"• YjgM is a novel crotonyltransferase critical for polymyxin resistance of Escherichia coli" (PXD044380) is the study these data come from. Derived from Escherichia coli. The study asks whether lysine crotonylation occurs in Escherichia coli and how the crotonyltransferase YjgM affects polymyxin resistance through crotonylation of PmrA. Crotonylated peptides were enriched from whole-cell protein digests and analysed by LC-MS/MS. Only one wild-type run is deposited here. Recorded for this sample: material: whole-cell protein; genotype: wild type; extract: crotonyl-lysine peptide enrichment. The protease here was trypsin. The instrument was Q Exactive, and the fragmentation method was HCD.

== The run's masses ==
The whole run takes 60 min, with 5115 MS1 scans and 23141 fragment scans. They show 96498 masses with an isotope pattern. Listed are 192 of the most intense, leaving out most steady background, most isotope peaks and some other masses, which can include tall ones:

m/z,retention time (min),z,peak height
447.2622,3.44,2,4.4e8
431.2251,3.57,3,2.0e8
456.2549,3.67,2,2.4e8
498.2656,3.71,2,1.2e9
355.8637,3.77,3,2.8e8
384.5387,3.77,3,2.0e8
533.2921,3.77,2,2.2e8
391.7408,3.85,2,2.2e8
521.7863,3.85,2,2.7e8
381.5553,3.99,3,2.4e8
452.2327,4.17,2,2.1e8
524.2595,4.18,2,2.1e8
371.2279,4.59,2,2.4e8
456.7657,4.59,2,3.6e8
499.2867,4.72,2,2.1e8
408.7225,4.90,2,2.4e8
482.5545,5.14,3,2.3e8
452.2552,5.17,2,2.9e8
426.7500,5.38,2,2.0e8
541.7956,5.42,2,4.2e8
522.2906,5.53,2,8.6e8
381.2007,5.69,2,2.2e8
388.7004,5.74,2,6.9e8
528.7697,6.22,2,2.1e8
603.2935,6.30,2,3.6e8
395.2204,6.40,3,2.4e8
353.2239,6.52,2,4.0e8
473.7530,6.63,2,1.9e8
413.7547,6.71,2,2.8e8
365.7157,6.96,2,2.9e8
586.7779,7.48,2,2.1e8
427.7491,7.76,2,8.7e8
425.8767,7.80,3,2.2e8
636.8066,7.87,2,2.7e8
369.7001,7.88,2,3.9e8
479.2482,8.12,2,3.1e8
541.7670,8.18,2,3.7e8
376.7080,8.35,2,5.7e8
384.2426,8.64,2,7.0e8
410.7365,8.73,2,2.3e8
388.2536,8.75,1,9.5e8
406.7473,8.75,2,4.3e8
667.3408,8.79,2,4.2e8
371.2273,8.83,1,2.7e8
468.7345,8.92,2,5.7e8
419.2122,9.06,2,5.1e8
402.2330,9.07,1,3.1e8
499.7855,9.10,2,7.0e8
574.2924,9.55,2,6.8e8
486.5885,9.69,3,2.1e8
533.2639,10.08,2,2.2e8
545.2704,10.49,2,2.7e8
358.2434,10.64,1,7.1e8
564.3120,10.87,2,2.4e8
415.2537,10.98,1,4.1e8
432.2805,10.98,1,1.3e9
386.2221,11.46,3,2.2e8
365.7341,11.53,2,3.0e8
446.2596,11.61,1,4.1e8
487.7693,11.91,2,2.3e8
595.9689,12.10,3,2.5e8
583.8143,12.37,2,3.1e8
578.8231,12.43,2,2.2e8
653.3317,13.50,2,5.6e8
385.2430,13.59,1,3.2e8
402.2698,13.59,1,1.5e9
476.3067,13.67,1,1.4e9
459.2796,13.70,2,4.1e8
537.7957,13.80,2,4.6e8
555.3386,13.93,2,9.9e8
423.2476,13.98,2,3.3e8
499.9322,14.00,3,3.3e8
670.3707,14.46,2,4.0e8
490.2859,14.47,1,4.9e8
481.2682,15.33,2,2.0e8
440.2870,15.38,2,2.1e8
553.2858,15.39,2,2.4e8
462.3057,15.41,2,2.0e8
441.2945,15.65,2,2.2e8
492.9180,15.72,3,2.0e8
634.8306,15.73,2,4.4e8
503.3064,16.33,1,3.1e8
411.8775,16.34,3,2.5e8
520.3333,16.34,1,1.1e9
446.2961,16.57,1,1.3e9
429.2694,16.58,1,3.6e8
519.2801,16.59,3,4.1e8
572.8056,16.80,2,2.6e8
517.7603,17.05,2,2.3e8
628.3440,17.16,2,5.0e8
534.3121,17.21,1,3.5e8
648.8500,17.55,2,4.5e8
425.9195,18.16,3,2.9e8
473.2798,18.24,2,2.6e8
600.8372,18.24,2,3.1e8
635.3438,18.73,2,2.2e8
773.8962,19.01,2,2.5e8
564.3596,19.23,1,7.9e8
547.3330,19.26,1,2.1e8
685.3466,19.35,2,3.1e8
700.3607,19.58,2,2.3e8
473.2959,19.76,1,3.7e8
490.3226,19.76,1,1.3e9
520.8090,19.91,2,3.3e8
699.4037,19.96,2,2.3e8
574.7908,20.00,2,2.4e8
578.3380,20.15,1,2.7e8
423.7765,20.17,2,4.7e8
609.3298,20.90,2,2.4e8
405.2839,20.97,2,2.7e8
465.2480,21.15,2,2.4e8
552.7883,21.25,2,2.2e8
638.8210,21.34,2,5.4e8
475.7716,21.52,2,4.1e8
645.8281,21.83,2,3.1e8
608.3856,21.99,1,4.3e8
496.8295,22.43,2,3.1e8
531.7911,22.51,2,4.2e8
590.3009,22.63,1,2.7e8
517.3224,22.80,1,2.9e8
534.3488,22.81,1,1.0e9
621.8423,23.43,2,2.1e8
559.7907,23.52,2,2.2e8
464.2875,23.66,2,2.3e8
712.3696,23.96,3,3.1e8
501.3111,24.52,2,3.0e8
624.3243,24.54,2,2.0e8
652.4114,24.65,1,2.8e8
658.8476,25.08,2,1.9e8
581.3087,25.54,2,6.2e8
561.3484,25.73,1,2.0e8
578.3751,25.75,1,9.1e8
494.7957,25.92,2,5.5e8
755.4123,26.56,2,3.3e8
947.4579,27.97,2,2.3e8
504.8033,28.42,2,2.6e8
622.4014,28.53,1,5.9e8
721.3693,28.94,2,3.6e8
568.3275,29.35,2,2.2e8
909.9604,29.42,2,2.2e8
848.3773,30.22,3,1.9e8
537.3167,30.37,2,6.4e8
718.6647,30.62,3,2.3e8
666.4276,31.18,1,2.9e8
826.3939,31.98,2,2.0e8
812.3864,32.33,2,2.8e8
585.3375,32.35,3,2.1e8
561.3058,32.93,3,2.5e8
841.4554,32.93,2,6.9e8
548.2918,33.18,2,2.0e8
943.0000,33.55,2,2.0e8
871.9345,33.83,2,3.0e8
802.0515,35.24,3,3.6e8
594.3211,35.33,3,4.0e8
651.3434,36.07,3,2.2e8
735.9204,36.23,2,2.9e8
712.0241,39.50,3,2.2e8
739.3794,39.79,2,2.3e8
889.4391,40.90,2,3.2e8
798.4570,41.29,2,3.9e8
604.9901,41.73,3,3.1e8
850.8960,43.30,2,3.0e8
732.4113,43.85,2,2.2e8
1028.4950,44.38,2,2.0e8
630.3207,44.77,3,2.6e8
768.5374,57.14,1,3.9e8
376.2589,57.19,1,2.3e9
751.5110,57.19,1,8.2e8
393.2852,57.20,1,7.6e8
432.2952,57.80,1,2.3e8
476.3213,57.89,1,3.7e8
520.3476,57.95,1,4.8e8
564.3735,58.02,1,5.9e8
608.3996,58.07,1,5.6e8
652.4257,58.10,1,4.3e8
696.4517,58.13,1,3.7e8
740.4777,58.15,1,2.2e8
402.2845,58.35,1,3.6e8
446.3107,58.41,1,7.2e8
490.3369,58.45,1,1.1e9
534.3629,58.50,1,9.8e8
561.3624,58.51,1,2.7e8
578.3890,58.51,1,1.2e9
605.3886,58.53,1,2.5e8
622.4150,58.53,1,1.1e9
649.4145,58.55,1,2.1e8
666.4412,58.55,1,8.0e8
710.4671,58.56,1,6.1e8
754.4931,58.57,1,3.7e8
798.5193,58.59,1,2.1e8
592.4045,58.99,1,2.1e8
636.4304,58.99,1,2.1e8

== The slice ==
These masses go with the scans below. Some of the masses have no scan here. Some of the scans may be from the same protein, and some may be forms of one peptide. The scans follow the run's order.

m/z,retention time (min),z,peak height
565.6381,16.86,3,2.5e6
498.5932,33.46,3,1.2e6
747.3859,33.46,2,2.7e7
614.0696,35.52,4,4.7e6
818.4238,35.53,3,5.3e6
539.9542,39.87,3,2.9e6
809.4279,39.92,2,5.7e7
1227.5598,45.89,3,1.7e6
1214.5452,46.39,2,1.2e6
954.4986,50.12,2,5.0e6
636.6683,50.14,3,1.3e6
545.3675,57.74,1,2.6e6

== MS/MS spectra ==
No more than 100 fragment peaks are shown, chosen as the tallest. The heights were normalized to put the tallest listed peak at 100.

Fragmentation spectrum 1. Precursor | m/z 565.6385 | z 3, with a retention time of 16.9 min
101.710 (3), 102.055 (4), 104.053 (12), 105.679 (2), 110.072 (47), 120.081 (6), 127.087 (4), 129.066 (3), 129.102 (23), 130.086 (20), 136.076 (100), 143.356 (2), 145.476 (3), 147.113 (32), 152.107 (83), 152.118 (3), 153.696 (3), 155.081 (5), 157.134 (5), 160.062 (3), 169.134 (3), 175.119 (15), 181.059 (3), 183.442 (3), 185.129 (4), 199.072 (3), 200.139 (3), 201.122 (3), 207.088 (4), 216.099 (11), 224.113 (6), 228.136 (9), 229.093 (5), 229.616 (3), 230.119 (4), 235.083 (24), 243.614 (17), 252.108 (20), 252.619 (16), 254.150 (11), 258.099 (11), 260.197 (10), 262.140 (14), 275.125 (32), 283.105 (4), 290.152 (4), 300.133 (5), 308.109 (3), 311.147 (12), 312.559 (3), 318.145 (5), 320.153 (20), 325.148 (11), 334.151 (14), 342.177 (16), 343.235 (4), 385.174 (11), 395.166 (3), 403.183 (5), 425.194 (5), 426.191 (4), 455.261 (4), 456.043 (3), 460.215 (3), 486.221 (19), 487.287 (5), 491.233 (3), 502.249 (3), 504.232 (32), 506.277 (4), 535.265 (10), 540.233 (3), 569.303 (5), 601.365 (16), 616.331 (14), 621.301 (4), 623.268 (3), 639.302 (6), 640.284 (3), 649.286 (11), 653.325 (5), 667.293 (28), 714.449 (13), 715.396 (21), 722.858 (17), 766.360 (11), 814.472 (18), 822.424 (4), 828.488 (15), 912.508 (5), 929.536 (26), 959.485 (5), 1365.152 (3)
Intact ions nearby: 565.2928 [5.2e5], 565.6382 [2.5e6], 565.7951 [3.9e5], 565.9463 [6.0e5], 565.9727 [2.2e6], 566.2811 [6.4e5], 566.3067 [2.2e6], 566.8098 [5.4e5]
Assignment: HHQTYVTNLNNLIK
ID confidence: very strong
Source protein: Superoxide dismutase [Fe] (sodB, P0AGD5)
Assigned peaks:
ion	m/z
imm Y	136.076
imm H	110.072
b4	504.232
b2	275.125
y1	147.113
b5	667.293
y8	929.536
y1-H2O	129.102
y1-NH3	130.086
b4-H2O	486.221
b4-H2O 2+	243.614
y5	601.365
b4 2+	252.619
NLN internal	342.177
y7	828.488
b5 2+	334.151
y6	714.449
b3-H2O	385.174
b6	766.360
b5-H2O	649.286
b5-H2O 2+	325.148
TN internal	216.099
y2	260.197
NL internal	228.136
a5	639.302
b3	403.183
y8-NH3	912.508
NN internal	229.093
LNNL internal	455.261
VT internal	201.122
b8 2+	491.233
NL-CO internal	200.139

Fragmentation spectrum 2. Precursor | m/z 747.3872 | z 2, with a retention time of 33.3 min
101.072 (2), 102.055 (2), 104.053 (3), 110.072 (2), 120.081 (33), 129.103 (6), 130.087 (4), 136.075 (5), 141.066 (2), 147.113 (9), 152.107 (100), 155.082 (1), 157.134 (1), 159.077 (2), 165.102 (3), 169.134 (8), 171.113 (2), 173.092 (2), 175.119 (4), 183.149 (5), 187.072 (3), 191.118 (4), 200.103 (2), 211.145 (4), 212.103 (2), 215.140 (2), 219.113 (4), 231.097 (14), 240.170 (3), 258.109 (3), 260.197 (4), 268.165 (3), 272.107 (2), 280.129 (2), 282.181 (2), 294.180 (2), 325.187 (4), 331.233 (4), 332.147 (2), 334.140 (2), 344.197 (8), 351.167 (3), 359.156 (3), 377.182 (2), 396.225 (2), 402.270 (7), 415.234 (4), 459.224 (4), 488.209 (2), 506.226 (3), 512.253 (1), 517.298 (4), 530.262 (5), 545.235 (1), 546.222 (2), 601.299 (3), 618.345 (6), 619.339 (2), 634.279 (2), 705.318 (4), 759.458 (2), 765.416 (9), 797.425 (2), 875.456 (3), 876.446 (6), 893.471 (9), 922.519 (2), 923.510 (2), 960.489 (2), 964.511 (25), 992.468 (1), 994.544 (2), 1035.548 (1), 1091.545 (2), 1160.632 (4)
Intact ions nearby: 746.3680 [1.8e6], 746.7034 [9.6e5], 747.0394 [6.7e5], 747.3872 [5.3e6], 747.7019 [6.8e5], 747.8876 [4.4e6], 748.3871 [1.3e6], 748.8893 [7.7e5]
Assignment: ADFK(cr)AQFTDAAIK
ID confidence: strong
Source protein: Superoxide dismutase [Fe] (sodB, P0AGD5)
Assigned peaks:
ion	m/z
imm F	120.081
y9	964.511
y8	893.471
y7	765.416
y1	147.113
y4	402.270
y6	618.345
y8-NH3	876.446
y1-H2O	129.103
b4	530.262
y5	517.298
y3	331.233
y1-NH3	130.087
y2	260.197
y10	1160.632
FK(cr)A internal	415.234
DFK(cr) internal	459.224
TDAA internal	359.156
b5	601.299
y8-H2O	875.456
b2	187.072
DAA internal	258.109
a2	159.077
b3	334.140
imm Q	101.072
K(cr)AQ internal	396.225
QFT internal	377.182
b4-H2O	512.253

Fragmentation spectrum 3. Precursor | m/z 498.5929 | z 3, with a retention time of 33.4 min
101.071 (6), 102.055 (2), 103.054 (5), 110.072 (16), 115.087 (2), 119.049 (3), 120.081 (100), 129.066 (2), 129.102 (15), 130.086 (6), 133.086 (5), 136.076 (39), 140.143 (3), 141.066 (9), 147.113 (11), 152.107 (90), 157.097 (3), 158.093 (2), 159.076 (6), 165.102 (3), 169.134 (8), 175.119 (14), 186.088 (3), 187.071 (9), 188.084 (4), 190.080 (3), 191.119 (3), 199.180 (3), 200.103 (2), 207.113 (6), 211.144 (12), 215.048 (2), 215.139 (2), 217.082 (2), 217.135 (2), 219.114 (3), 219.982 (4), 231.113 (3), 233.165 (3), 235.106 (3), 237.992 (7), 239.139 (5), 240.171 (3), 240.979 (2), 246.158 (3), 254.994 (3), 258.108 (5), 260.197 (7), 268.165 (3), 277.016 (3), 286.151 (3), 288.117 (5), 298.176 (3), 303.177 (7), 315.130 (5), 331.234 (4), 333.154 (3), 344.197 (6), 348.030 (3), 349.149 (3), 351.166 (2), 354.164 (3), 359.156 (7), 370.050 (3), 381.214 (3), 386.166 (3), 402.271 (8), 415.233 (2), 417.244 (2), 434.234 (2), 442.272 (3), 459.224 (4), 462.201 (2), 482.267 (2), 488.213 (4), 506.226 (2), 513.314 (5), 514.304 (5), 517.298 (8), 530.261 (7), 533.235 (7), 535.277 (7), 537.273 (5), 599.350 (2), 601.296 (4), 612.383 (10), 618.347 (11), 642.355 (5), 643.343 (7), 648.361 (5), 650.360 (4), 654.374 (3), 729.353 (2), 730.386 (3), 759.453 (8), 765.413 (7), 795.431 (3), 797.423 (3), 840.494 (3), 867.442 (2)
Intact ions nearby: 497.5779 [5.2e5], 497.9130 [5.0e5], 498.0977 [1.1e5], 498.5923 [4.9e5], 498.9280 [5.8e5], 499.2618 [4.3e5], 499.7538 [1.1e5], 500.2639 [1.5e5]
Same neutral mass as scan 2, at another charge and at about the same time. The peaks in common include scan 2's b5, y1, y2, y3, y4, y5, y6 and y7.
Assignment: ADFK(cr)AQFTDAAIK
ID confidence: strong
Source protein: Superoxide dismutase [Fe] (sodB, P0AGD5)
Assigned peaks:
ion	m/z
imm F	120.081
y1-H2O	129.102
y1	147.113
y6	618.347
b2	187.071
y5	517.298
y4	402.271
b4	530.261
y2	260.197
y7	765.413
TDAA internal	359.156
y1-NH3	130.086
imm Q	101.071
a2	159.076
DAA internal	258.108
TDA internal	288.117
y3	331.234
DFK(cr) internal	459.224
b5	601.296
b6	729.353
FK(cr)A internal	415.233

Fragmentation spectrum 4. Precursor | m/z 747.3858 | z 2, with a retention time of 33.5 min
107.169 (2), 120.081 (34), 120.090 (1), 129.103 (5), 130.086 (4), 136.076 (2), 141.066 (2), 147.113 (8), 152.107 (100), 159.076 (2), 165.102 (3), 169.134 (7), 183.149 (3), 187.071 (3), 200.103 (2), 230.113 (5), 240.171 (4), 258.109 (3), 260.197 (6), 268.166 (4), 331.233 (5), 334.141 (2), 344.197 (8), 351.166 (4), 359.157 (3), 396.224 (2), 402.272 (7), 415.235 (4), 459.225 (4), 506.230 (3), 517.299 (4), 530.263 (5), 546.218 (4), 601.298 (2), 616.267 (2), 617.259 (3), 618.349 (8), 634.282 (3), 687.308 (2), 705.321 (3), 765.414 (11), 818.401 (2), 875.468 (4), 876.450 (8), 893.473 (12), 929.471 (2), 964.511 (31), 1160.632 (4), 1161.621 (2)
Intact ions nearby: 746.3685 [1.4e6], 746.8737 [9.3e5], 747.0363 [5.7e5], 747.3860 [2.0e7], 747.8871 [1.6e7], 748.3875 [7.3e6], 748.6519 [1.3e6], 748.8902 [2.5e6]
Same neutral mass as scan 3, at another charge and at about the same time. The peaks in common include scan 3's b5, y1, y2, y3, y4, y5, y6 and y7.
Assignment: ADFK(cr)AQFTDAAIK
ID confidence: strong
Source protein: Superoxide dismutase [Fe] (sodB, P0AGD5)
Assigned peaks:
ion	m/z
imm F	120.081
y9	964.511
y8	893.473
y7	765.414
FK(cr) internal	344.197
y1	147.113
y8-NH3	876.450
y6	618.349
y4	402.272
y2	260.197
b4	530.263
y1-H2O	129.103
y3	331.233
DFK(cr) internal	459.225
y1-NH3	130.086
y10	1160.632
K(cr)A-CO internal	240.171
K(cr)A internal	268.166
FK(cr)A internal	415.235
y8-H2O	875.468
y5	517.299
b2	187.071
TDAA internal	359.157
DAA internal	258.109
b5	601.298
b3	334.141
AQ internal	200.103
K(cr)AQ internal	396.224
a2	159.076

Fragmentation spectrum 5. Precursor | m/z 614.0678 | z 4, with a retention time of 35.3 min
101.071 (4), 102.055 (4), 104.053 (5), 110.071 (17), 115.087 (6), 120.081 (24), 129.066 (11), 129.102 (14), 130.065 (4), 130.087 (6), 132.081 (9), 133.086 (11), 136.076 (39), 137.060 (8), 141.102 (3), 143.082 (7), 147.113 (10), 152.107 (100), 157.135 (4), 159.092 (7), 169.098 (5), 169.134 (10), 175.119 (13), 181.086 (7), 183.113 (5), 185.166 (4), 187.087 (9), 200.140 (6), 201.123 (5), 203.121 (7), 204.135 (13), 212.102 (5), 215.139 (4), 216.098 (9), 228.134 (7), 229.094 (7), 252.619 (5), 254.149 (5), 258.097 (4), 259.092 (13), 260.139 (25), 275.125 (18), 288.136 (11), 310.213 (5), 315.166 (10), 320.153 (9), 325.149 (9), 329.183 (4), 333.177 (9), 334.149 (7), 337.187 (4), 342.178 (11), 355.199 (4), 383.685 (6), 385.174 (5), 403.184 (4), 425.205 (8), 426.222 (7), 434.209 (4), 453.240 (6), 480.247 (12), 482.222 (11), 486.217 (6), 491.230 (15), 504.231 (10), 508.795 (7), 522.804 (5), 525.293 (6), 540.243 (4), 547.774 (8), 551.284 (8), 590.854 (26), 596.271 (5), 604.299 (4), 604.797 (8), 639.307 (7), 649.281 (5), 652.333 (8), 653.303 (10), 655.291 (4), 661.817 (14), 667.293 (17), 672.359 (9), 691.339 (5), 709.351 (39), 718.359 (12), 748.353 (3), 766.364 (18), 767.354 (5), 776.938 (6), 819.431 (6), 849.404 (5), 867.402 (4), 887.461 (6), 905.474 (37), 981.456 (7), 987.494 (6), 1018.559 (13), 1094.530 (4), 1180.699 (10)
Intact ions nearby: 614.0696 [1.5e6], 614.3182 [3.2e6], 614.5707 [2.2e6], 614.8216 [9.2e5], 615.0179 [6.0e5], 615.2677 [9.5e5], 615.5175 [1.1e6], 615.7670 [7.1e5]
Compared with scan 1, the neutral mass is about 758.35 Da heavier. The peaks in common include scan 1's b3, b4, b4 2+, b5, b5 2+, b6, b8 2+ and y1. Shifted by that mass: that scan's y2 to 1018.559 (y9 here).
Assignment: HHQTYVTNLNNLIK(cr)GTAFEGK
ID confidence: very strong
Source protein: Superoxide dismutase [Fe] (sodB, P0AGD5)
Assigned peaks:
ion	m/z
imm Y	136.076
y7	709.351
y8	905.474
imm F	120.081
b2	275.125
b6	766.364
imm H	110.071
b5	667.293
b8 2+	491.230
b11 2+	661.817
y1-H2O	129.102
y2	204.135
y9	1018.559
b12 2+	718.359
y4	480.247
b8-H2O 2+	482.222
NLN internal	342.178
b11-NH3 2+	653.303
y1	147.113
b4	504.231
y3-H2O	315.166
b5-H2O 2+	325.149
TN internal	216.098
y3	333.177
b9 2+	547.774
b10 2+	604.797
b7-H2O 2+	425.205
y5	551.284
y6	652.333
b8	981.456
b5 2+	334.149
NL internal	228.134
NN internal	229.094
NL-CO internal	200.140
b4-H2O	486.217
y8 2+	453.240
b6 2+	383.685
y8-H2O	887.461
y1-NH3	130.087
K(cr)G internal	254.149
VT-H2O internal	183.113
b3-H2O	385.174
y7-H2O	691.339
VT internal	201.123
b4 2+	252.619
b5-H2O	649.281
IK(cr) internal	310.213
b7-H2O	849.404
b7 2+	434.209
imm E	102.055
b3	403.184
K(cr)GT internal	355.199
imm Q	101.071
b7	867.402
b9	1094.530
K(cr)GT-H2O internal	337.187
TNL internal	329.183
b6-H2O	748.353

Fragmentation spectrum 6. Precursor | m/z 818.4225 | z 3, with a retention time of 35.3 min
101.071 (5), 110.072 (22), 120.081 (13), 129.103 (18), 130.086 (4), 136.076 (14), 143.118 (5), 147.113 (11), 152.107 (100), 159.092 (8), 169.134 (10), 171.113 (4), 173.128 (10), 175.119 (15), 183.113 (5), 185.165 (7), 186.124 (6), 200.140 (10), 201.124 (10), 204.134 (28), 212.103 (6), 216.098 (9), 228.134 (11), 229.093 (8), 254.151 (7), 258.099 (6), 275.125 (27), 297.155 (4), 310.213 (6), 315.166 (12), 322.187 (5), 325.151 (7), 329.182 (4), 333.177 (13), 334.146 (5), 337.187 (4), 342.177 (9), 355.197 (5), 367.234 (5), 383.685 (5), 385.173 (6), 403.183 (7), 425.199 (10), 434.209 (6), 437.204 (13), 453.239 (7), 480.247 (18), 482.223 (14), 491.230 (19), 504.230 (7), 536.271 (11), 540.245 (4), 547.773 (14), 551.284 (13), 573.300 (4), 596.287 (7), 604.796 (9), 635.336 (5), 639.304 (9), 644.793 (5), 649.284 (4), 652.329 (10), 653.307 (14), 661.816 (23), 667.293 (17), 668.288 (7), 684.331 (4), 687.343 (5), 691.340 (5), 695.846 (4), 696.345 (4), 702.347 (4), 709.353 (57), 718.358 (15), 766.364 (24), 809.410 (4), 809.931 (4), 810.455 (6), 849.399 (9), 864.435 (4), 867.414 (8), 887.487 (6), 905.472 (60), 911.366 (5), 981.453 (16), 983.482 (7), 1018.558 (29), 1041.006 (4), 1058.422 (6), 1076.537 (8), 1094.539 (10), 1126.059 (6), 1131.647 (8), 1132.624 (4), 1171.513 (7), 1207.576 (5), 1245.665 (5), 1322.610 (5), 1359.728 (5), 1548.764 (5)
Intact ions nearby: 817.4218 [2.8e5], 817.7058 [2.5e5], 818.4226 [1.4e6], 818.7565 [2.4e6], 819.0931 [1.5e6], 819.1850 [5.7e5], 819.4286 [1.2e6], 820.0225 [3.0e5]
Same neutral mass as scan 5, in a different charge state and at about the same time. Recurring here: scan 5's y3, y4, y5, y6, y7, y8, y8 2+ and y9.
Assignment: HHQTYVTNLNNLIK(cr)GTAFEGK
ID confidence: very strong
Source protein: Superoxide dismutase [Fe] (sodB, P0AGD5)
Assigned peaks:
ion	m/z
y8	905.472
y7	709.353
y9	1018.558
y2	204.134
b2	275.125
b6	766.364
b11 2+	661.816
imm H	110.072
b8 2+	491.230
y1-H2O	129.103
y4	480.247
b5	667.293
b8	981.453
b12 2+	718.358
b9 2+	547.773
b8-H2O 2+	482.223
b11-NH3 2+	653.307
imm Y	136.076
y3	333.177
y5	551.284
imm F	120.081
y3-H2O	315.166
NL internal	228.134
y1	147.113
NL-CO internal	200.140
y6	652.329
VT-CO internal	173.128
b9	1094.539
VT internal	201.124
a5	639.304
TN internal	216.098
b7-H2O	849.399
NLN internal	342.177
b10 2+	604.796
b9-H2O	1076.537
y10	1131.647
NN internal	229.093
b7	867.414
y8 2+	453.239
b10-NH3 2+	596.287
b4	504.230
b3	403.183
K(cr)G internal	254.151
b3-H2O	385.173
b7 2+	434.209
y2-H2O	186.124
IK(cr) internal	310.213
y12	1359.728
b6 2+	383.685
K(cr)GT internal	355.197
VT-H2O internal	183.113
IK(cr)G internal	367.234
y7-H2O	691.340
imm Q	101.071
y1-NH3	130.086
b5-H2O	649.284
K(cr)GT-H2O internal	337.187
TNL internal	329.182

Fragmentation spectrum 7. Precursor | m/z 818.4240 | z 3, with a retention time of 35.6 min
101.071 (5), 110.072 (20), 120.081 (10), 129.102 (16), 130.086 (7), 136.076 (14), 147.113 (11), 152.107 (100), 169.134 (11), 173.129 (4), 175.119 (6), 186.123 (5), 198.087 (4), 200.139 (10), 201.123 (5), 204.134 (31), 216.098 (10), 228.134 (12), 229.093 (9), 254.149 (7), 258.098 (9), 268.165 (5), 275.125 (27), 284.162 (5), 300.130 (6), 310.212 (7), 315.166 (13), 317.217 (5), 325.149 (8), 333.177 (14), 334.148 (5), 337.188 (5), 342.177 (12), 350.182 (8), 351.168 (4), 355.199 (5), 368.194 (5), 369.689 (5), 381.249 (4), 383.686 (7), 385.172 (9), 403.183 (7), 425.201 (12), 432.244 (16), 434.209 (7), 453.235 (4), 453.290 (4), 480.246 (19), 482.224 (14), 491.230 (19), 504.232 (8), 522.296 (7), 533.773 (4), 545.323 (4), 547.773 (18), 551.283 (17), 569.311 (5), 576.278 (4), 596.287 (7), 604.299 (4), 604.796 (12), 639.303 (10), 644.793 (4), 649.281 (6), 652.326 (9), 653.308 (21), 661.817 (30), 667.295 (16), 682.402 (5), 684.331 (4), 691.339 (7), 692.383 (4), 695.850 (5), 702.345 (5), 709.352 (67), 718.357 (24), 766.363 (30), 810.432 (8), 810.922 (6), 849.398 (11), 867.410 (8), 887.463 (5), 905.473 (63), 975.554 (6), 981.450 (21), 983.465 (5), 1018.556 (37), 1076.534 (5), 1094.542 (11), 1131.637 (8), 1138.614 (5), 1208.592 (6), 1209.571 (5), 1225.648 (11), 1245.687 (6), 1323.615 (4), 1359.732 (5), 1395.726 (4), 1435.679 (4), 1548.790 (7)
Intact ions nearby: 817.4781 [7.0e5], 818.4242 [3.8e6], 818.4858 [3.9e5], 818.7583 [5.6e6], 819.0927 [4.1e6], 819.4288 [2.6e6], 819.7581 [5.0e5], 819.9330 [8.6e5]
The same precursor as scan 6 and at about the same time. The peaks in common include scan 6's y5, y6, y7, y8, y8 2+, y9, y10 and y12.
Assignment: HHQTYVTNLNNLIK(cr)GTAFEGK
ID confidence: very strong
Source protein: Superoxide dismutase [Fe] (sodB, P0AGD5)
Assigned peaks:
ion	m/z
y7	709.352
y8	905.473
y9	1018.556
y2	204.134
b11 2+	661.817
b6	766.363
b2	275.125
b12 2+	718.357
b11-NH3 2+	653.308
b8	981.450
imm H	110.072
b8 2+	491.230
y4	480.246
b9 2+	547.773
y5	551.283
y1-H2O	129.102
b5	667.295
imm Y	136.076
b8-H2O 2+	482.224
y3	333.177
y3-H2O	315.166
b10 2+	604.796
NLN internal	342.177
NL internal	228.134
b7-H2O 2+	425.201
y1	147.113
b7-H2O	849.398
b9	1094.542
a5	639.303
TN internal	216.098
imm F	120.081
NL-CO internal	200.139
y6	652.326
b3-H2O	385.172
NN internal	229.093
b5-H2O 2+	325.149
y10	1131.637
b7	867.410
b4	504.232
IK(cr) internal	310.212
b10-NH3 2+	596.287
K(cr)G internal	254.149
b6 2+	383.686
y7-H2O	691.339
y1-NH3	130.086
b13	1548.790
b3	403.183
b7 2+	434.209
y11	1245.687
b5-H2O	649.281
K(cr)GT internal	355.199
y8-H2O	887.463
b5 2+	334.148
imm Q	101.071
VT internal	201.123
K(cr)GT-H2O internal	337.188
y12	1359.732
b9-H2O	1076.534
y2-H2O	186.123
y8 2+	453.235
TN-H2O internal	198.087
VT-CO internal	173.129

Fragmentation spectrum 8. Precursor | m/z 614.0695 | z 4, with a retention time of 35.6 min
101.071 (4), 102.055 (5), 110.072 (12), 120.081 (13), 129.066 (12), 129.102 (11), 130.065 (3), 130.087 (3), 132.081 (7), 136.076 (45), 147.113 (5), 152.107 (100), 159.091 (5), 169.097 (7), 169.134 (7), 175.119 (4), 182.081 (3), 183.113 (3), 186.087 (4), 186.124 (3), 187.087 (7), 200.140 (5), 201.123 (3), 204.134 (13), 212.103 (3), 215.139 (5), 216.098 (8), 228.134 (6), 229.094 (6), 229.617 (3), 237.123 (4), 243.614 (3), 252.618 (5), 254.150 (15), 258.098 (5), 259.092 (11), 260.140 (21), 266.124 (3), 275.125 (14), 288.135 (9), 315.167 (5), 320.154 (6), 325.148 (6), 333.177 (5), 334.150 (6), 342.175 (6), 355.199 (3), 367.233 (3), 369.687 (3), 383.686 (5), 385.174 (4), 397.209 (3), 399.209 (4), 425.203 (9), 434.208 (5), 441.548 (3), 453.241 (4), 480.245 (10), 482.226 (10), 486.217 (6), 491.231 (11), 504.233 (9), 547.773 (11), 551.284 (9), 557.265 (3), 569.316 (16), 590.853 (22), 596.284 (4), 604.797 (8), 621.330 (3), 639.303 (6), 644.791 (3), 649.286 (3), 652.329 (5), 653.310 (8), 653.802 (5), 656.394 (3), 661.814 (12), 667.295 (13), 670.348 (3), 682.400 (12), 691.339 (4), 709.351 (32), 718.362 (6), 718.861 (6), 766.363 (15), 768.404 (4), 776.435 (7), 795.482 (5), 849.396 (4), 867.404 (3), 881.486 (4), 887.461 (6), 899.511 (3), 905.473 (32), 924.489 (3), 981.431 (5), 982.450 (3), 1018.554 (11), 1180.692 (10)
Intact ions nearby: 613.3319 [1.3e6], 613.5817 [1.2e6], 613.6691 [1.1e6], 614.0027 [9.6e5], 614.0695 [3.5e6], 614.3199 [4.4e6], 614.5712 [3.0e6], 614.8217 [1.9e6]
The same neutral mass as scan 7, at another charge and at about the same time. Recurring here: scan 7's y3, y4, y5, y6, y7, y8, y8 2+ and y9.
Assignment: HHQTYVTNLNNLIK(cr)GTAFEGK
ID confidence: very strong
Source protein: Superoxide dismutase [Fe] (sodB, P0AGD5)
Assigned peaks:
ion	m/z
imm Y	136.076
y8	905.473
y7	709.351
K(cr)G internal	254.150
b6	766.363
b2	275.125
y2	204.134
b5	667.295
imm F	120.081
imm H	110.072
b11 2+	661.814
y9	1018.554
b8 2+	491.231
y1-H2O	129.102
b9 2+	547.773
b8-H2O 2+	482.226
y4	480.245
y5	551.284
b4	504.233
b7-H2O 2+	425.203
b10 2+	604.797
b11-NH3 2+	653.310
TN internal	216.098
y8-H2O	887.461
b5-H2O 2+	325.148
NN internal	229.094
b5 2+	334.150
NLN internal	342.175
b12 2+ M+1	718.861
b4-H2O	486.217
a5	639.303
NL internal	228.134
b12 2+	718.362
y3	333.177
y3-H2O	315.167
y1	147.113
y6	652.329
NL-CO internal	200.140
b6 2+	383.686
imm E	102.055
b4 2+	252.618
b7 2+	434.208
b10-NH3 2+	596.284
y8 2+	453.241
b7-H2O	849.396
b3-H2O	385.174
imm Q	101.071
y7-H2O	691.339
VT-H2O internal	183.113
b7	867.404
b5-H2O	649.286
b4-H2O 2+	243.614
y2-H2O	186.124
VT internal	201.123
IK(cr)G internal	367.233
y1-NH3	130.087
HQ internal	266.124
K(cr)GT internal	355.199
b11 3+	441.548

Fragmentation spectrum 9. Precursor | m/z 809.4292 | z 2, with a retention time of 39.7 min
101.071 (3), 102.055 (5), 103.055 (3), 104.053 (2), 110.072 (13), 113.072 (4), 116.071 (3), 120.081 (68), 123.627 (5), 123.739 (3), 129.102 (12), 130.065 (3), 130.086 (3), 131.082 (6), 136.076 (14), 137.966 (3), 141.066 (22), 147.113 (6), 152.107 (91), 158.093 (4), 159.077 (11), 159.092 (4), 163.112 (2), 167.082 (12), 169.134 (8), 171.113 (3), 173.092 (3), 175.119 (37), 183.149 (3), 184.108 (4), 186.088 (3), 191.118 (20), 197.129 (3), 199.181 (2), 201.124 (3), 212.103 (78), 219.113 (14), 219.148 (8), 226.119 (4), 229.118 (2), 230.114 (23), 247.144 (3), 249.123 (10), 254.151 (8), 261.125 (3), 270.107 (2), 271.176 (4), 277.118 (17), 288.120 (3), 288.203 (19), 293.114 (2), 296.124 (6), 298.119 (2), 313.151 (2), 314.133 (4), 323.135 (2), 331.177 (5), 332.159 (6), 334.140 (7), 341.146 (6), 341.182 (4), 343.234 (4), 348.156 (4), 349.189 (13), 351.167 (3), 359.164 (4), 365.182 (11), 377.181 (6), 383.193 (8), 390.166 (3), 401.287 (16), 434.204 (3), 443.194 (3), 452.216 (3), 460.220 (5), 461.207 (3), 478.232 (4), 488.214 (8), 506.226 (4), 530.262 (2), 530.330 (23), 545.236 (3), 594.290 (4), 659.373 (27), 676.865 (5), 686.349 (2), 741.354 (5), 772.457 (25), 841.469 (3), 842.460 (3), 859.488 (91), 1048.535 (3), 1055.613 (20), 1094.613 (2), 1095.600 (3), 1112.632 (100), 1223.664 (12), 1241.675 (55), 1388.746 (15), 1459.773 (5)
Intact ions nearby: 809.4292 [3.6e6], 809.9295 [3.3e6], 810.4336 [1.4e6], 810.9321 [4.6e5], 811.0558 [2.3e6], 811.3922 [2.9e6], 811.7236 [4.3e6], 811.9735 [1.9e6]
Assignment: GTAFEGK(cr)SLEEIIR
ID confidence: very strong
Source protein: Superoxide dismutase [Fe] (sodB, P0AGD5)
Assigned peaks:
ion	m/z
y9	1112.632
y7	859.488
b3-H2O	212.103
imm F	120.081
y10	1241.675
y1	175.119
y5	659.373
y6	772.457
b3	230.114
y4	530.330
b2-H2O	141.066
y8	1055.613
AF-CO internal	191.118
y2	288.203
FE internal	277.118
y3	401.287
y11	1388.746
AF internal	219.113
a4	349.189
y10-H2O	1223.664
b2	159.077
EGK(cr)-H2O internal	365.182
FE-CO internal	249.123
GK(cr) internal	254.151
b5-H2O	488.214
EGK(cr) internal	383.193
FEG internal	334.140
b4	377.181
a2	131.082
b7-H2O	741.354
y12	1459.773
imm E	102.055
a5	478.232
y2-NH3	271.176
GK(cr)S internal	341.182
AFE internal	348.156
y1-NH3	158.093
b5	506.226
y9-NH3	1095.600
SL internal	201.124
b6-H2O	545.236
y7-NH3	842.460
TA internal	173.092
FEGK(cr) internal	530.262
y9-H2O	1094.613

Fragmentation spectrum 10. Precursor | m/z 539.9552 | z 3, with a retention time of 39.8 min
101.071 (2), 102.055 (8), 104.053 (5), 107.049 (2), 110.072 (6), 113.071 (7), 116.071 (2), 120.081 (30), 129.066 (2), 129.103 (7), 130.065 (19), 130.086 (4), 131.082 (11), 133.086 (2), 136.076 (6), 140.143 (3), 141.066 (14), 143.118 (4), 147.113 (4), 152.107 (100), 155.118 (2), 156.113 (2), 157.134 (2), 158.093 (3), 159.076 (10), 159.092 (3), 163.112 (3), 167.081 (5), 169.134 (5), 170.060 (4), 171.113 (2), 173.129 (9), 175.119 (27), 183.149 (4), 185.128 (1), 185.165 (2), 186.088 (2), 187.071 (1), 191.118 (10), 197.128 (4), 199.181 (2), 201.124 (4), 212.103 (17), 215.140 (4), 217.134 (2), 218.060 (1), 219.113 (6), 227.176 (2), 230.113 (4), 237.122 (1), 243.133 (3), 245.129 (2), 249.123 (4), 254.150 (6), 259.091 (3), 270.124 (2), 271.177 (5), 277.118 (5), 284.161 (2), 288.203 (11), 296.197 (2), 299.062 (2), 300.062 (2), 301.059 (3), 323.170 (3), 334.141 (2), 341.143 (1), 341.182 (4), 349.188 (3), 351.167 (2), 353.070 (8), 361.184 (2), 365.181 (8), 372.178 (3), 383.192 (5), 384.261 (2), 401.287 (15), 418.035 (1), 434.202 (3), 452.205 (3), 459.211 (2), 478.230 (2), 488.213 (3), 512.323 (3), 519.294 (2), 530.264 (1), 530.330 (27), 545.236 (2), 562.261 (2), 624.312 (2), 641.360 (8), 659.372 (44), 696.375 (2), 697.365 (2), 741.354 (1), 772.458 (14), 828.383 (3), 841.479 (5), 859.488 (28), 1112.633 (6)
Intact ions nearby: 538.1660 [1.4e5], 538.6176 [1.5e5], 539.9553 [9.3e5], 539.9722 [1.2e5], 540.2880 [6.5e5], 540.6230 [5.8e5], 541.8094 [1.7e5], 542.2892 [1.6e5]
The same neutral mass as scan 9, at another charge and at about the same time. Recurring here: scan 9's y1, y2, y3, y4, y5, y6, y7 and y9.
Assignment: GTAFEGK(cr)SLEEIIR
ID confidence: very strong
Source protein: Superoxide dismutase [Fe] (sodB, P0AGD5)
Assigned peaks:
ion	m/z
y5	659.372
imm F	120.081
y7	859.488
y4	530.330
y1	175.119
b3-H2O	212.103
y3	401.287
y6	772.458
b2-H2O	141.066
y2	288.203
a2	131.082
b2	159.076
AF-CO internal	191.118
SL-CO internal	173.129
imm E	102.055
y5-H2O	641.360
EGK(cr)-H2O internal	365.181
GK(cr) internal	254.150
y9	1112.633
AF internal	219.113
y7-H2O	841.479
EGK(cr) internal	383.192
y2-NH3	271.177
FE internal	277.118
GK(cr)S internal	341.182
SL internal	201.124
FE-CO internal	249.123
b3	230.113
LE-CO internal	215.140
EE internal	259.091
LEE internal	372.178
GK(cr)S-H2O internal	323.170
LE internal	243.133
b5-H2O	488.213
y1-NH3	158.093
b8-H2O	828.383
y4-H2O	512.323
II-CO internal	199.181
FEG internal	334.141
II internal	227.176
K(cr)S internal	284.161
y3-NH3	384.261
SLEE internal	459.211
b6-H2O	545.236
EG internal	187.071
b7-H2O	741.354
FEGK(cr) internal	530.264

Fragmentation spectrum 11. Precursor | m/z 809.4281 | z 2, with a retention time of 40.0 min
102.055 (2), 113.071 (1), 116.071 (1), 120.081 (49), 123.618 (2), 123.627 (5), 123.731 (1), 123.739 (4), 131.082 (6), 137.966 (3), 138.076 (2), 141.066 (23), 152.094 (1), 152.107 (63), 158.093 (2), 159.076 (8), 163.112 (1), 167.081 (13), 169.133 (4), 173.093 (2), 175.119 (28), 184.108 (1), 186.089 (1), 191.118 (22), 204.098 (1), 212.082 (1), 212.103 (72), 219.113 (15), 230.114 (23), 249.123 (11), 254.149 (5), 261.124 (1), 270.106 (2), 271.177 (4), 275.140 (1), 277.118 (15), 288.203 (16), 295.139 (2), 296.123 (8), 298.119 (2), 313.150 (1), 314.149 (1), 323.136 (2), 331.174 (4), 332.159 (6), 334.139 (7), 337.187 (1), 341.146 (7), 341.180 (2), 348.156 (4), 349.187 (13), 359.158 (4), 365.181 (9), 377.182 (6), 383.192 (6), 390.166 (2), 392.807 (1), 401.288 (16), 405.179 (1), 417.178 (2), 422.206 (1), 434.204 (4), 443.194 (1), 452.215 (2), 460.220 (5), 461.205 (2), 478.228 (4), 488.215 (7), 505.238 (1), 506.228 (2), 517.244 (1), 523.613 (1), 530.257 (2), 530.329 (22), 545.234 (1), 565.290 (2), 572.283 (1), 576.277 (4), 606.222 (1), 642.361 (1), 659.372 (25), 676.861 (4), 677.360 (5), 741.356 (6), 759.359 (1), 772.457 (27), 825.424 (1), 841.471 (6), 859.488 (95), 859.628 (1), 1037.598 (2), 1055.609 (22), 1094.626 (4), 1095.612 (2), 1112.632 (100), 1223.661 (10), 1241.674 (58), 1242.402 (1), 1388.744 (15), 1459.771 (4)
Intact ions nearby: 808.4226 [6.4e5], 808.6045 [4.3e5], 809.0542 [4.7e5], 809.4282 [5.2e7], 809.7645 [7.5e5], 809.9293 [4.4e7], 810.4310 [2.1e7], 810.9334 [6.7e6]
The same neutral mass as scan 10, in a different charge state and at about the same time. Recurring here: that scan's y1, y2, y3, y4, y5, y6, y7 and y9.
Assignment: GTAFEGK(cr)SLEEIIR
ID confidence: very strong
Source protein: Superoxide dismutase [Fe] (sodB, P0AGD5)
Assigned peaks:
ion	m/z
y9	1112.632
y7	859.488
b3-H2O	212.103
y10	1241.674
imm F	120.081
y1	175.119
y6	772.457
y5	659.372
b2-H2O	141.066
b3	230.114
AF-CO internal	191.118
y4	530.329
y8	1055.609
y3	401.288
y2	288.203
FE internal	277.118
AF internal	219.113
y11	1388.744
a4	349.187
FE-CO internal	249.123
y10-H2O	1223.661
EGK(cr)-H2O internal	365.181
b2	159.076
b5-H2O	488.215
FEG internal	334.139
EGK(cr) internal	383.192
b4	377.182
y7-H2O	841.471
b7-H2O	741.356
a2	131.082
GK(cr) internal	254.149
y2-NH3	271.177
AFE internal	348.156
a5	478.228
y12	1459.771
y9-H2O	1094.626
GK(cr)S internal	341.180
imm E	102.055
b5	506.228
FEGK(cr) internal	530.257
y1-NH3	158.093
y9-NH3	1095.612
TA internal	173.093
y8-H2O	1037.598
b6-H2O	545.234
AFEG internal	405.179

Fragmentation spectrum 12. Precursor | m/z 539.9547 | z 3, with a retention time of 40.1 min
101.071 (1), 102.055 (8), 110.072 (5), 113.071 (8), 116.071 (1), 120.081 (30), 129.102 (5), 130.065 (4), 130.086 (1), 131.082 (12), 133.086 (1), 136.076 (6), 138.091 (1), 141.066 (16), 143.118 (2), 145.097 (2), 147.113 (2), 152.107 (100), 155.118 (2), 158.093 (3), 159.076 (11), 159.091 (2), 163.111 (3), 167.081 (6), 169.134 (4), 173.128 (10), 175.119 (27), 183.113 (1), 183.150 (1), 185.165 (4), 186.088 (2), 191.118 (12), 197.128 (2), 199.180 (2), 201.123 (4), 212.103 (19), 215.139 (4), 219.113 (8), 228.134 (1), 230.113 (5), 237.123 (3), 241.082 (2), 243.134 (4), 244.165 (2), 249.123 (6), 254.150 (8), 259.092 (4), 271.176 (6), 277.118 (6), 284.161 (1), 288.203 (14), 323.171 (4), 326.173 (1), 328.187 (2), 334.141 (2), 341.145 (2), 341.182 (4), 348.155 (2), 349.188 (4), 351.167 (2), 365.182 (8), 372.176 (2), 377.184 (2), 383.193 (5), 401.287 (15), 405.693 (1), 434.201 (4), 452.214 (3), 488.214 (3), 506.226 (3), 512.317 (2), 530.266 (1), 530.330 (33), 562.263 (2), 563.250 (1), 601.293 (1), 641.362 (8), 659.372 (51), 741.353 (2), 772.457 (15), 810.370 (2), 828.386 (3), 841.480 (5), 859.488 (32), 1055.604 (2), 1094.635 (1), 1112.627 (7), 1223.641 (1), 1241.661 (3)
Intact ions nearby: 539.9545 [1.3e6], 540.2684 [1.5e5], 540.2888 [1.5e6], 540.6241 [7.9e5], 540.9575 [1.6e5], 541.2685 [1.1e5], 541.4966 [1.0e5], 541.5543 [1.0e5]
Same neutral mass as scan 11, at another charge and at about the same time. Recurring here: that scan's y2, y3, y4, y5, y6, y7, y8 and y9.
Assignment: GTAFEGK(cr)SLEEIIR
ID confidence: very strong
Source protein: Superoxide dismutase [Fe] (sodB, P0AGD5)
Assigned peaks:
ion	m/z
y5	659.372
y4	530.330
y7	859.488
imm F	120.081
y1	175.119
b3-H2O	212.103
b2-H2O	141.066
y3	401.287
y6	772.457
y2	288.203
a2	131.082
AF-CO internal	191.118
b2	159.076
SL-CO internal	173.128
imm E	102.055
y5-H2O	641.362
AF internal	219.113
EGK(cr)-H2O internal	365.182
GK(cr) internal	254.150
y9	1112.627
y2-NH3	271.176
FE-CO internal	249.123
FE internal	277.118
EGK(cr) internal	383.193
y7-H2O	841.480
b3	230.113
LE-CO internal	215.139
LE internal	243.134
SL internal	201.123
a4	349.188
EE internal	259.092
GK(cr)S internal	341.182
GK(cr)S-H2O internal	323.171
b5-H2O	488.214
b8-H2O	828.386
y1-NH3	158.093
b5	506.226
LEE internal	372.176
y4-H2O	512.317
b4	377.184
b7-H2O	741.353
AFE internal	348.155
FEG internal	334.141
EE-H2O internal	241.082
y8	1055.604
SL-H2O internal	183.113
K(cr)S internal	284.161
b6	563.250

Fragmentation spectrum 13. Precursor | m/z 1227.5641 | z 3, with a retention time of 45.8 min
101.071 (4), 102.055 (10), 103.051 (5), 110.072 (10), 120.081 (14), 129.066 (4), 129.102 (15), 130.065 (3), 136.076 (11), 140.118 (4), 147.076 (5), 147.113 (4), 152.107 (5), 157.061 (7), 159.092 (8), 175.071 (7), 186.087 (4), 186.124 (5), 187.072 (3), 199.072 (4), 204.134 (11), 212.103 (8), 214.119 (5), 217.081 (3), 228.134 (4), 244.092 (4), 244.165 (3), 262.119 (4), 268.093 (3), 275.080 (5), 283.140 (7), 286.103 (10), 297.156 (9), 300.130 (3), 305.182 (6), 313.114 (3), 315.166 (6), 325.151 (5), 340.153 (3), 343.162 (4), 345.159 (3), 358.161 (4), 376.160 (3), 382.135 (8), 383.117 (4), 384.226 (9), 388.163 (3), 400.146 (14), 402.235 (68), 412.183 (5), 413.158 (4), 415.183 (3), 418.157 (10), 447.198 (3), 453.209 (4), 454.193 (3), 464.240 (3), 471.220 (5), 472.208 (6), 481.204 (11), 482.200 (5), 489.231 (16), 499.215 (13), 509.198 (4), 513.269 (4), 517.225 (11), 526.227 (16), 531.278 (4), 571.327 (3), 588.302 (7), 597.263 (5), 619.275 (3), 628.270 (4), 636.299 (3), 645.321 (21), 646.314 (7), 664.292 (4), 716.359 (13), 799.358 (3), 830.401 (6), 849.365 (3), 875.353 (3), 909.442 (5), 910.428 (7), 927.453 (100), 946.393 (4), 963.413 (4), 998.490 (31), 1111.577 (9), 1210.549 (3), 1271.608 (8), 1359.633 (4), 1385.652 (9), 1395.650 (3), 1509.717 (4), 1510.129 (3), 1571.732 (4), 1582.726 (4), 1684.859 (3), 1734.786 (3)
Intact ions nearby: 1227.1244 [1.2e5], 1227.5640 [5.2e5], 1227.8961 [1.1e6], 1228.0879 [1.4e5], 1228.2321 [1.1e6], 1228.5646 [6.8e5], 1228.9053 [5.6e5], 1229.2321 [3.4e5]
Assignment: SSEGGVFNNAAQVWNHTFYWNC(cam)LAPNAGGEPTGK
ID confidence: very strong
Source protein: Superoxide dismutase [Fe] (sodB, P0AGD5)
Assigned peaks:
ion	m/z
y10	927.453
y4	402.235
y11	998.490
y7	645.321
a6	489.231
PNAGGE internal	526.227
y1-H2O	129.102
imm F	120.081
b5-H2O	400.146
b6-H2O	499.215
y8	716.359
y2	204.134
imm Y	136.076
b6	517.225
b3-H2O	286.103
imm E	102.055
imm H	110.072
b5	418.157
y4-H2O	384.226
y12	1111.577
y14	1385.652
y13	1271.608
imm W	159.092
PN internal	212.103
y6	588.302
APN internal	283.140
y10-NH3	910.428
b2-H2O	157.061
b2	175.071
y9	830.401
y3	305.182
y10-H2O	909.442
y2-H2O	186.124
GGV internal	214.119
a2	147.076
NC(cam) internal	275.080
EGG internal	244.092
FN internal	262.119
b10	963.413
SE-H2O internal	199.072
y15	1571.732
AG internal	129.066
b7	664.292
NA internal	186.087
b10-NH3	946.393
QV internal	228.134
imm Q	101.071
EGGV internal	343.162
y1	147.113
y5	531.278
y5-H2O	513.269
y24 2+	1359.633
y28 2+	1582.726
NC(cam)L internal	388.163
a7	636.299
EG internal	187.072
NNA internal	300.130
C(cam)LA internal	345.159
y16	1734.786
b9-NH3	875.353
FNNA internal	447.198
y21 2+	1210.549
SE internal	217.081
FNN internal	376.160

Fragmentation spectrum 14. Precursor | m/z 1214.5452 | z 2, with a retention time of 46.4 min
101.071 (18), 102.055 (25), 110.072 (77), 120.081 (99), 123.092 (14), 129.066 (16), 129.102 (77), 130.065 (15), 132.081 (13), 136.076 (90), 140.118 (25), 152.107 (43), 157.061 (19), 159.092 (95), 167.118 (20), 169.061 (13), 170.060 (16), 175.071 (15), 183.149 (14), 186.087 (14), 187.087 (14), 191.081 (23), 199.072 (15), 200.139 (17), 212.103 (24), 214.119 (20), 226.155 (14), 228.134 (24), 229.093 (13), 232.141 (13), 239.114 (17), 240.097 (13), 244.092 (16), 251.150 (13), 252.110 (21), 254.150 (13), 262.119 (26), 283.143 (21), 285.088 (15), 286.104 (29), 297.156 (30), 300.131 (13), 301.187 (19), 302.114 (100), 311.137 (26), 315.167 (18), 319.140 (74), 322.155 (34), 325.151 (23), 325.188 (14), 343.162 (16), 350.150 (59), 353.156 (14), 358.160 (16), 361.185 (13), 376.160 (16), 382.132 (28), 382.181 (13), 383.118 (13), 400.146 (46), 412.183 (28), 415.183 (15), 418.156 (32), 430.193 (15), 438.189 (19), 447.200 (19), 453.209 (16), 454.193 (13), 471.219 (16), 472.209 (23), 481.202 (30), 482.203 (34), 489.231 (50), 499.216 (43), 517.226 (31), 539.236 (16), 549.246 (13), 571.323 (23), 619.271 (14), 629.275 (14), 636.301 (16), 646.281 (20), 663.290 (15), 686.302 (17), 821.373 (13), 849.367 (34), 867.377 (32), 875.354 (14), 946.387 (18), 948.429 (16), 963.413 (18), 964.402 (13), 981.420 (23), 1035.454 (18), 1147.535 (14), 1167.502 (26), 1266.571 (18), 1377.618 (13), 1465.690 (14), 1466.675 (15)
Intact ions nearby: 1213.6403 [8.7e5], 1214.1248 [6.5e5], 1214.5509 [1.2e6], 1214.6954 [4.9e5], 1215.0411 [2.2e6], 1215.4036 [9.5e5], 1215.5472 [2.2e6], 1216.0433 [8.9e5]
Compared with scan 13, this peptide measures about 1252.59 Da lighter. Recurring here: scan 13's b2, b5, b6 and b10. Shifted by that mass: scan 13's y15 to 319.140 (y2 here), y16 to 482.203 (y3 here).
Assignment: SSEGGVFNNAAQVWNHTFYWN
ID confidence: very strong
Source protein: Superoxide dismutase [Fe] (sodB, P0AGD5)
Assigned peaks:
ion	m/z
y2-NH3	302.114
imm F	120.081
imm W	159.092
imm Y	136.076
imm H	110.072
y2	319.140
YW internal	350.150
a6	489.231
b5-H2O	400.146
b6-H2O	499.216
y3	482.203
YW-CO internal	322.155
y6-H2O	849.367
b5	418.156
y6	867.377
b6	517.226
b3-H2O	286.104
FY internal	311.137
FN internal	262.119
y8	1167.502
imm E	102.055
QV internal	228.134
y7	981.420
NH internal	252.110
FY-CO internal	283.143
GGV internal	214.119
b7-H2O	646.281
FNNA internal	447.200
WNH internal	438.189
b2-H2O	157.061
imm Q	101.071
b10-NH3	946.387
y9	1266.571
b10	963.413
QV-CO internal	200.139
HT internal	239.114
EGGV internal	343.162
FNN internal	376.160
EGG internal	244.092
WNHT internal	539.236
b2	175.071
NA internal	186.087
NHT internal	353.156
y4	629.275
b9-NH3	875.354
y7-NH3	964.402
NN internal	229.093
HTFY internal	549.246
VFN internal	361.185
NNA internal	300.131

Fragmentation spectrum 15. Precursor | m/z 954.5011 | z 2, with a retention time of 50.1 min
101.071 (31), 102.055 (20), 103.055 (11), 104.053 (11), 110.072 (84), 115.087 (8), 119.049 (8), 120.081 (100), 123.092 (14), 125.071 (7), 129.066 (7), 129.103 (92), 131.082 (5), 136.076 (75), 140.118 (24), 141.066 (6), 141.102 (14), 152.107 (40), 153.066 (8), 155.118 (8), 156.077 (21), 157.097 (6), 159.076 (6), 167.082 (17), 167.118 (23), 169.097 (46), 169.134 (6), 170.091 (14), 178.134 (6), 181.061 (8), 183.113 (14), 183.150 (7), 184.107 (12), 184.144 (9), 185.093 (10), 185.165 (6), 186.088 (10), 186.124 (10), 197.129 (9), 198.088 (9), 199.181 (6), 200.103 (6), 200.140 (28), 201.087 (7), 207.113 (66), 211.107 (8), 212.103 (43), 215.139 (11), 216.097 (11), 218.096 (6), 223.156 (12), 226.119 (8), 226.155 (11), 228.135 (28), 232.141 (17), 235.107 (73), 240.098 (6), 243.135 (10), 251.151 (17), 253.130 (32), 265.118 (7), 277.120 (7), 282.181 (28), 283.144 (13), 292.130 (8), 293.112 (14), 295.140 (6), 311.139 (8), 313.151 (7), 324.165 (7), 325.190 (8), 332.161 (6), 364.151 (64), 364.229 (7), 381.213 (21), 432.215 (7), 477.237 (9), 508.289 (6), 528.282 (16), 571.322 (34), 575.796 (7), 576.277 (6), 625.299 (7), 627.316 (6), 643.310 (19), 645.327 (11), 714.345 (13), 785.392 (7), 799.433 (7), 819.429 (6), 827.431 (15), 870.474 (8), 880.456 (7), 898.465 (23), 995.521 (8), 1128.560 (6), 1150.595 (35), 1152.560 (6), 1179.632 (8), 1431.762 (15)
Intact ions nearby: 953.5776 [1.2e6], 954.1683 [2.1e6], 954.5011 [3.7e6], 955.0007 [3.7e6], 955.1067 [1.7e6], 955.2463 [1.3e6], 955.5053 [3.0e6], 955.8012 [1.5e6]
Assignment: SFELPALPYAK(cr)DALAPH
ID confidence: strong
Source protein: Superoxide dismutase [Fe] (sodB, P0AGD5)
Assigned peaks:
ion	m/z
imm F	120.081
imm H	110.072
imm Y	136.076
b2	235.107
a2	207.113
b3	364.151
y10	1150.595
y2	253.130
LPA internal	282.181
y1	156.077
imm E	102.055
PYAK(cr)D internal	643.310
PYAK(cr) internal	528.282
y13	1431.762
PYAK(cr)DA internal	714.345
b6	645.327
b4	477.237
y3	324.165
y10 2+	575.796
y5	508.289
b6-H2O	627.316
PYA internal	332.161
y7	819.429

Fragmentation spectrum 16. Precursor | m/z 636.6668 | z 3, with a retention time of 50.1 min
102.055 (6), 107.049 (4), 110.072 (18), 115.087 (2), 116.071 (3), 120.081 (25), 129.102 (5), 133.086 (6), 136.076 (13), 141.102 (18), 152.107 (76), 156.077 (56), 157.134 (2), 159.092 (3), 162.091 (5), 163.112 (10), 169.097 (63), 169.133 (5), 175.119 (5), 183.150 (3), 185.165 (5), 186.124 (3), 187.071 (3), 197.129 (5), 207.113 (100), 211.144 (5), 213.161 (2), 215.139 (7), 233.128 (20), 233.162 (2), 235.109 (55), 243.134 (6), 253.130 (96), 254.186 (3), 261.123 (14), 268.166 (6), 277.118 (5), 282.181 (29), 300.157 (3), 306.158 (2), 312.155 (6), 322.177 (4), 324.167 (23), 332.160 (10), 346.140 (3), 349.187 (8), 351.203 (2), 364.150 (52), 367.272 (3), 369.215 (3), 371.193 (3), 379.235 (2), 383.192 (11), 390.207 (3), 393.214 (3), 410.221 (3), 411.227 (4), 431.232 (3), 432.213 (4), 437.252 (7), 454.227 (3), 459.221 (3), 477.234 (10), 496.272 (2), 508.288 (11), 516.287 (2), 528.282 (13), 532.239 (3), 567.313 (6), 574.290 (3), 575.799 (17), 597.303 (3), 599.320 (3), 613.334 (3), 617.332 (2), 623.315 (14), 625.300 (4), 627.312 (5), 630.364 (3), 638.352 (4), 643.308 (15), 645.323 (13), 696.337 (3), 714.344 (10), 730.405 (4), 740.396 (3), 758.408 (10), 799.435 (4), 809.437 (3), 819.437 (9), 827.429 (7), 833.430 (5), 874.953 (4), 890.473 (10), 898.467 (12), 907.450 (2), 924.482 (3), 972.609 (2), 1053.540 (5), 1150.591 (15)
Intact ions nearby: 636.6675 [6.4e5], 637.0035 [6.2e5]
The same neutral mass as scan 15, at another charge and at about the same time. Recurring here: that scan's b6, y1, y2, y3, y5, y7, y10 and y10 2+.
Assignment: SFELPALPYAK(cr)DALAPH
ID confidence: strong
Source protein: Superoxide dismutase [Fe] (sodB, P0AGD5)
Assigned peaks:
ion	m/z
a2	207.113
y2	253.130
PA internal	169.097
y1	156.077
b2	235.109
b3	364.150
LPA internal	282.181
imm F	120.081
y3	324.167
PY-CO internal	233.128
imm H	110.072
PA-CO internal	141.102
y10 2+	575.799
y10	1150.591
PYAK(cr)D internal	643.308
PY internal	261.123
y6	623.315
b6	645.323
imm Y	136.076
PYAK(cr) internal	528.282
y5	508.288
AK(cr)D internal	383.192
y8	890.473
PYA internal	332.160
b4	477.234
b7	758.408
PYAK(cr)DA internal	714.344
y7	819.437
EL-CO internal	215.139
y4	437.252
EL internal	243.134
imm E	102.055
AK(cr) internal	268.166
K(cr)D internal	312.155
FE internal	277.118
LP internal	211.144
b6-H2O	627.312
y9	1053.540
AK(cr)DA internal	454.227
PALPYA internal	613.334
b5	574.290
b3-H2O	346.140
DAL internal	300.157
y7 2+	410.221
DALA internal	371.193
b4-H2O	459.221
b7-H2O	740.396
YAK(cr) internal	431.232
LP-CO internal	183.150
DA internal	187.071
PALP internal	379.235
a6	617.332
y3-H2O	306.158

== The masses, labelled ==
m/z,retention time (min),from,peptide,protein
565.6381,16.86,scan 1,HHQTYVTNLNNLIK,sodB
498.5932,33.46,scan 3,ADFK(cr)AQFTDAAIK,sodB
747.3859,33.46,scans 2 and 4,ADFK(cr)AQFTDAAIK,sodB
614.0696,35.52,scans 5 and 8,HHQTYVTNLNNLIK(cr)GTAFEGK,sodB
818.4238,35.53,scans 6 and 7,HHQTYVTNLNNLIK(cr)GTAFEGK,sodB
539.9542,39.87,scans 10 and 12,GTAFEGK(cr)SLEEIIR,sodB
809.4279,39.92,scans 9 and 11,GTAFEGK(cr)SLEEIIR,sodB
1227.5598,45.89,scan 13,SSEGGVFNNAAQVWNHTFYWNC(cam)LAPNAGGEPTGK,sodB
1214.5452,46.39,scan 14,SSEGGVFNNAAQVWNHTFYWN,sodB
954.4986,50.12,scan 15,SFELPALPYAK(cr)DALAPH,sodB
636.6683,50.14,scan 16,SFELPALPYAK(cr)DALAPH,sodB
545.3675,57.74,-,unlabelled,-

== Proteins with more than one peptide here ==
- Scans 1, 2, 3, 4, 5, 6, 7, 8, 9, 10, 11, 12, 13, 14, 15 and 16: 7 peptides of Superoxide dismutase [Fe] (sodB, P0AGD5). These scans cover residues 2-18, 31-92 and 105-117 of its 193 residues.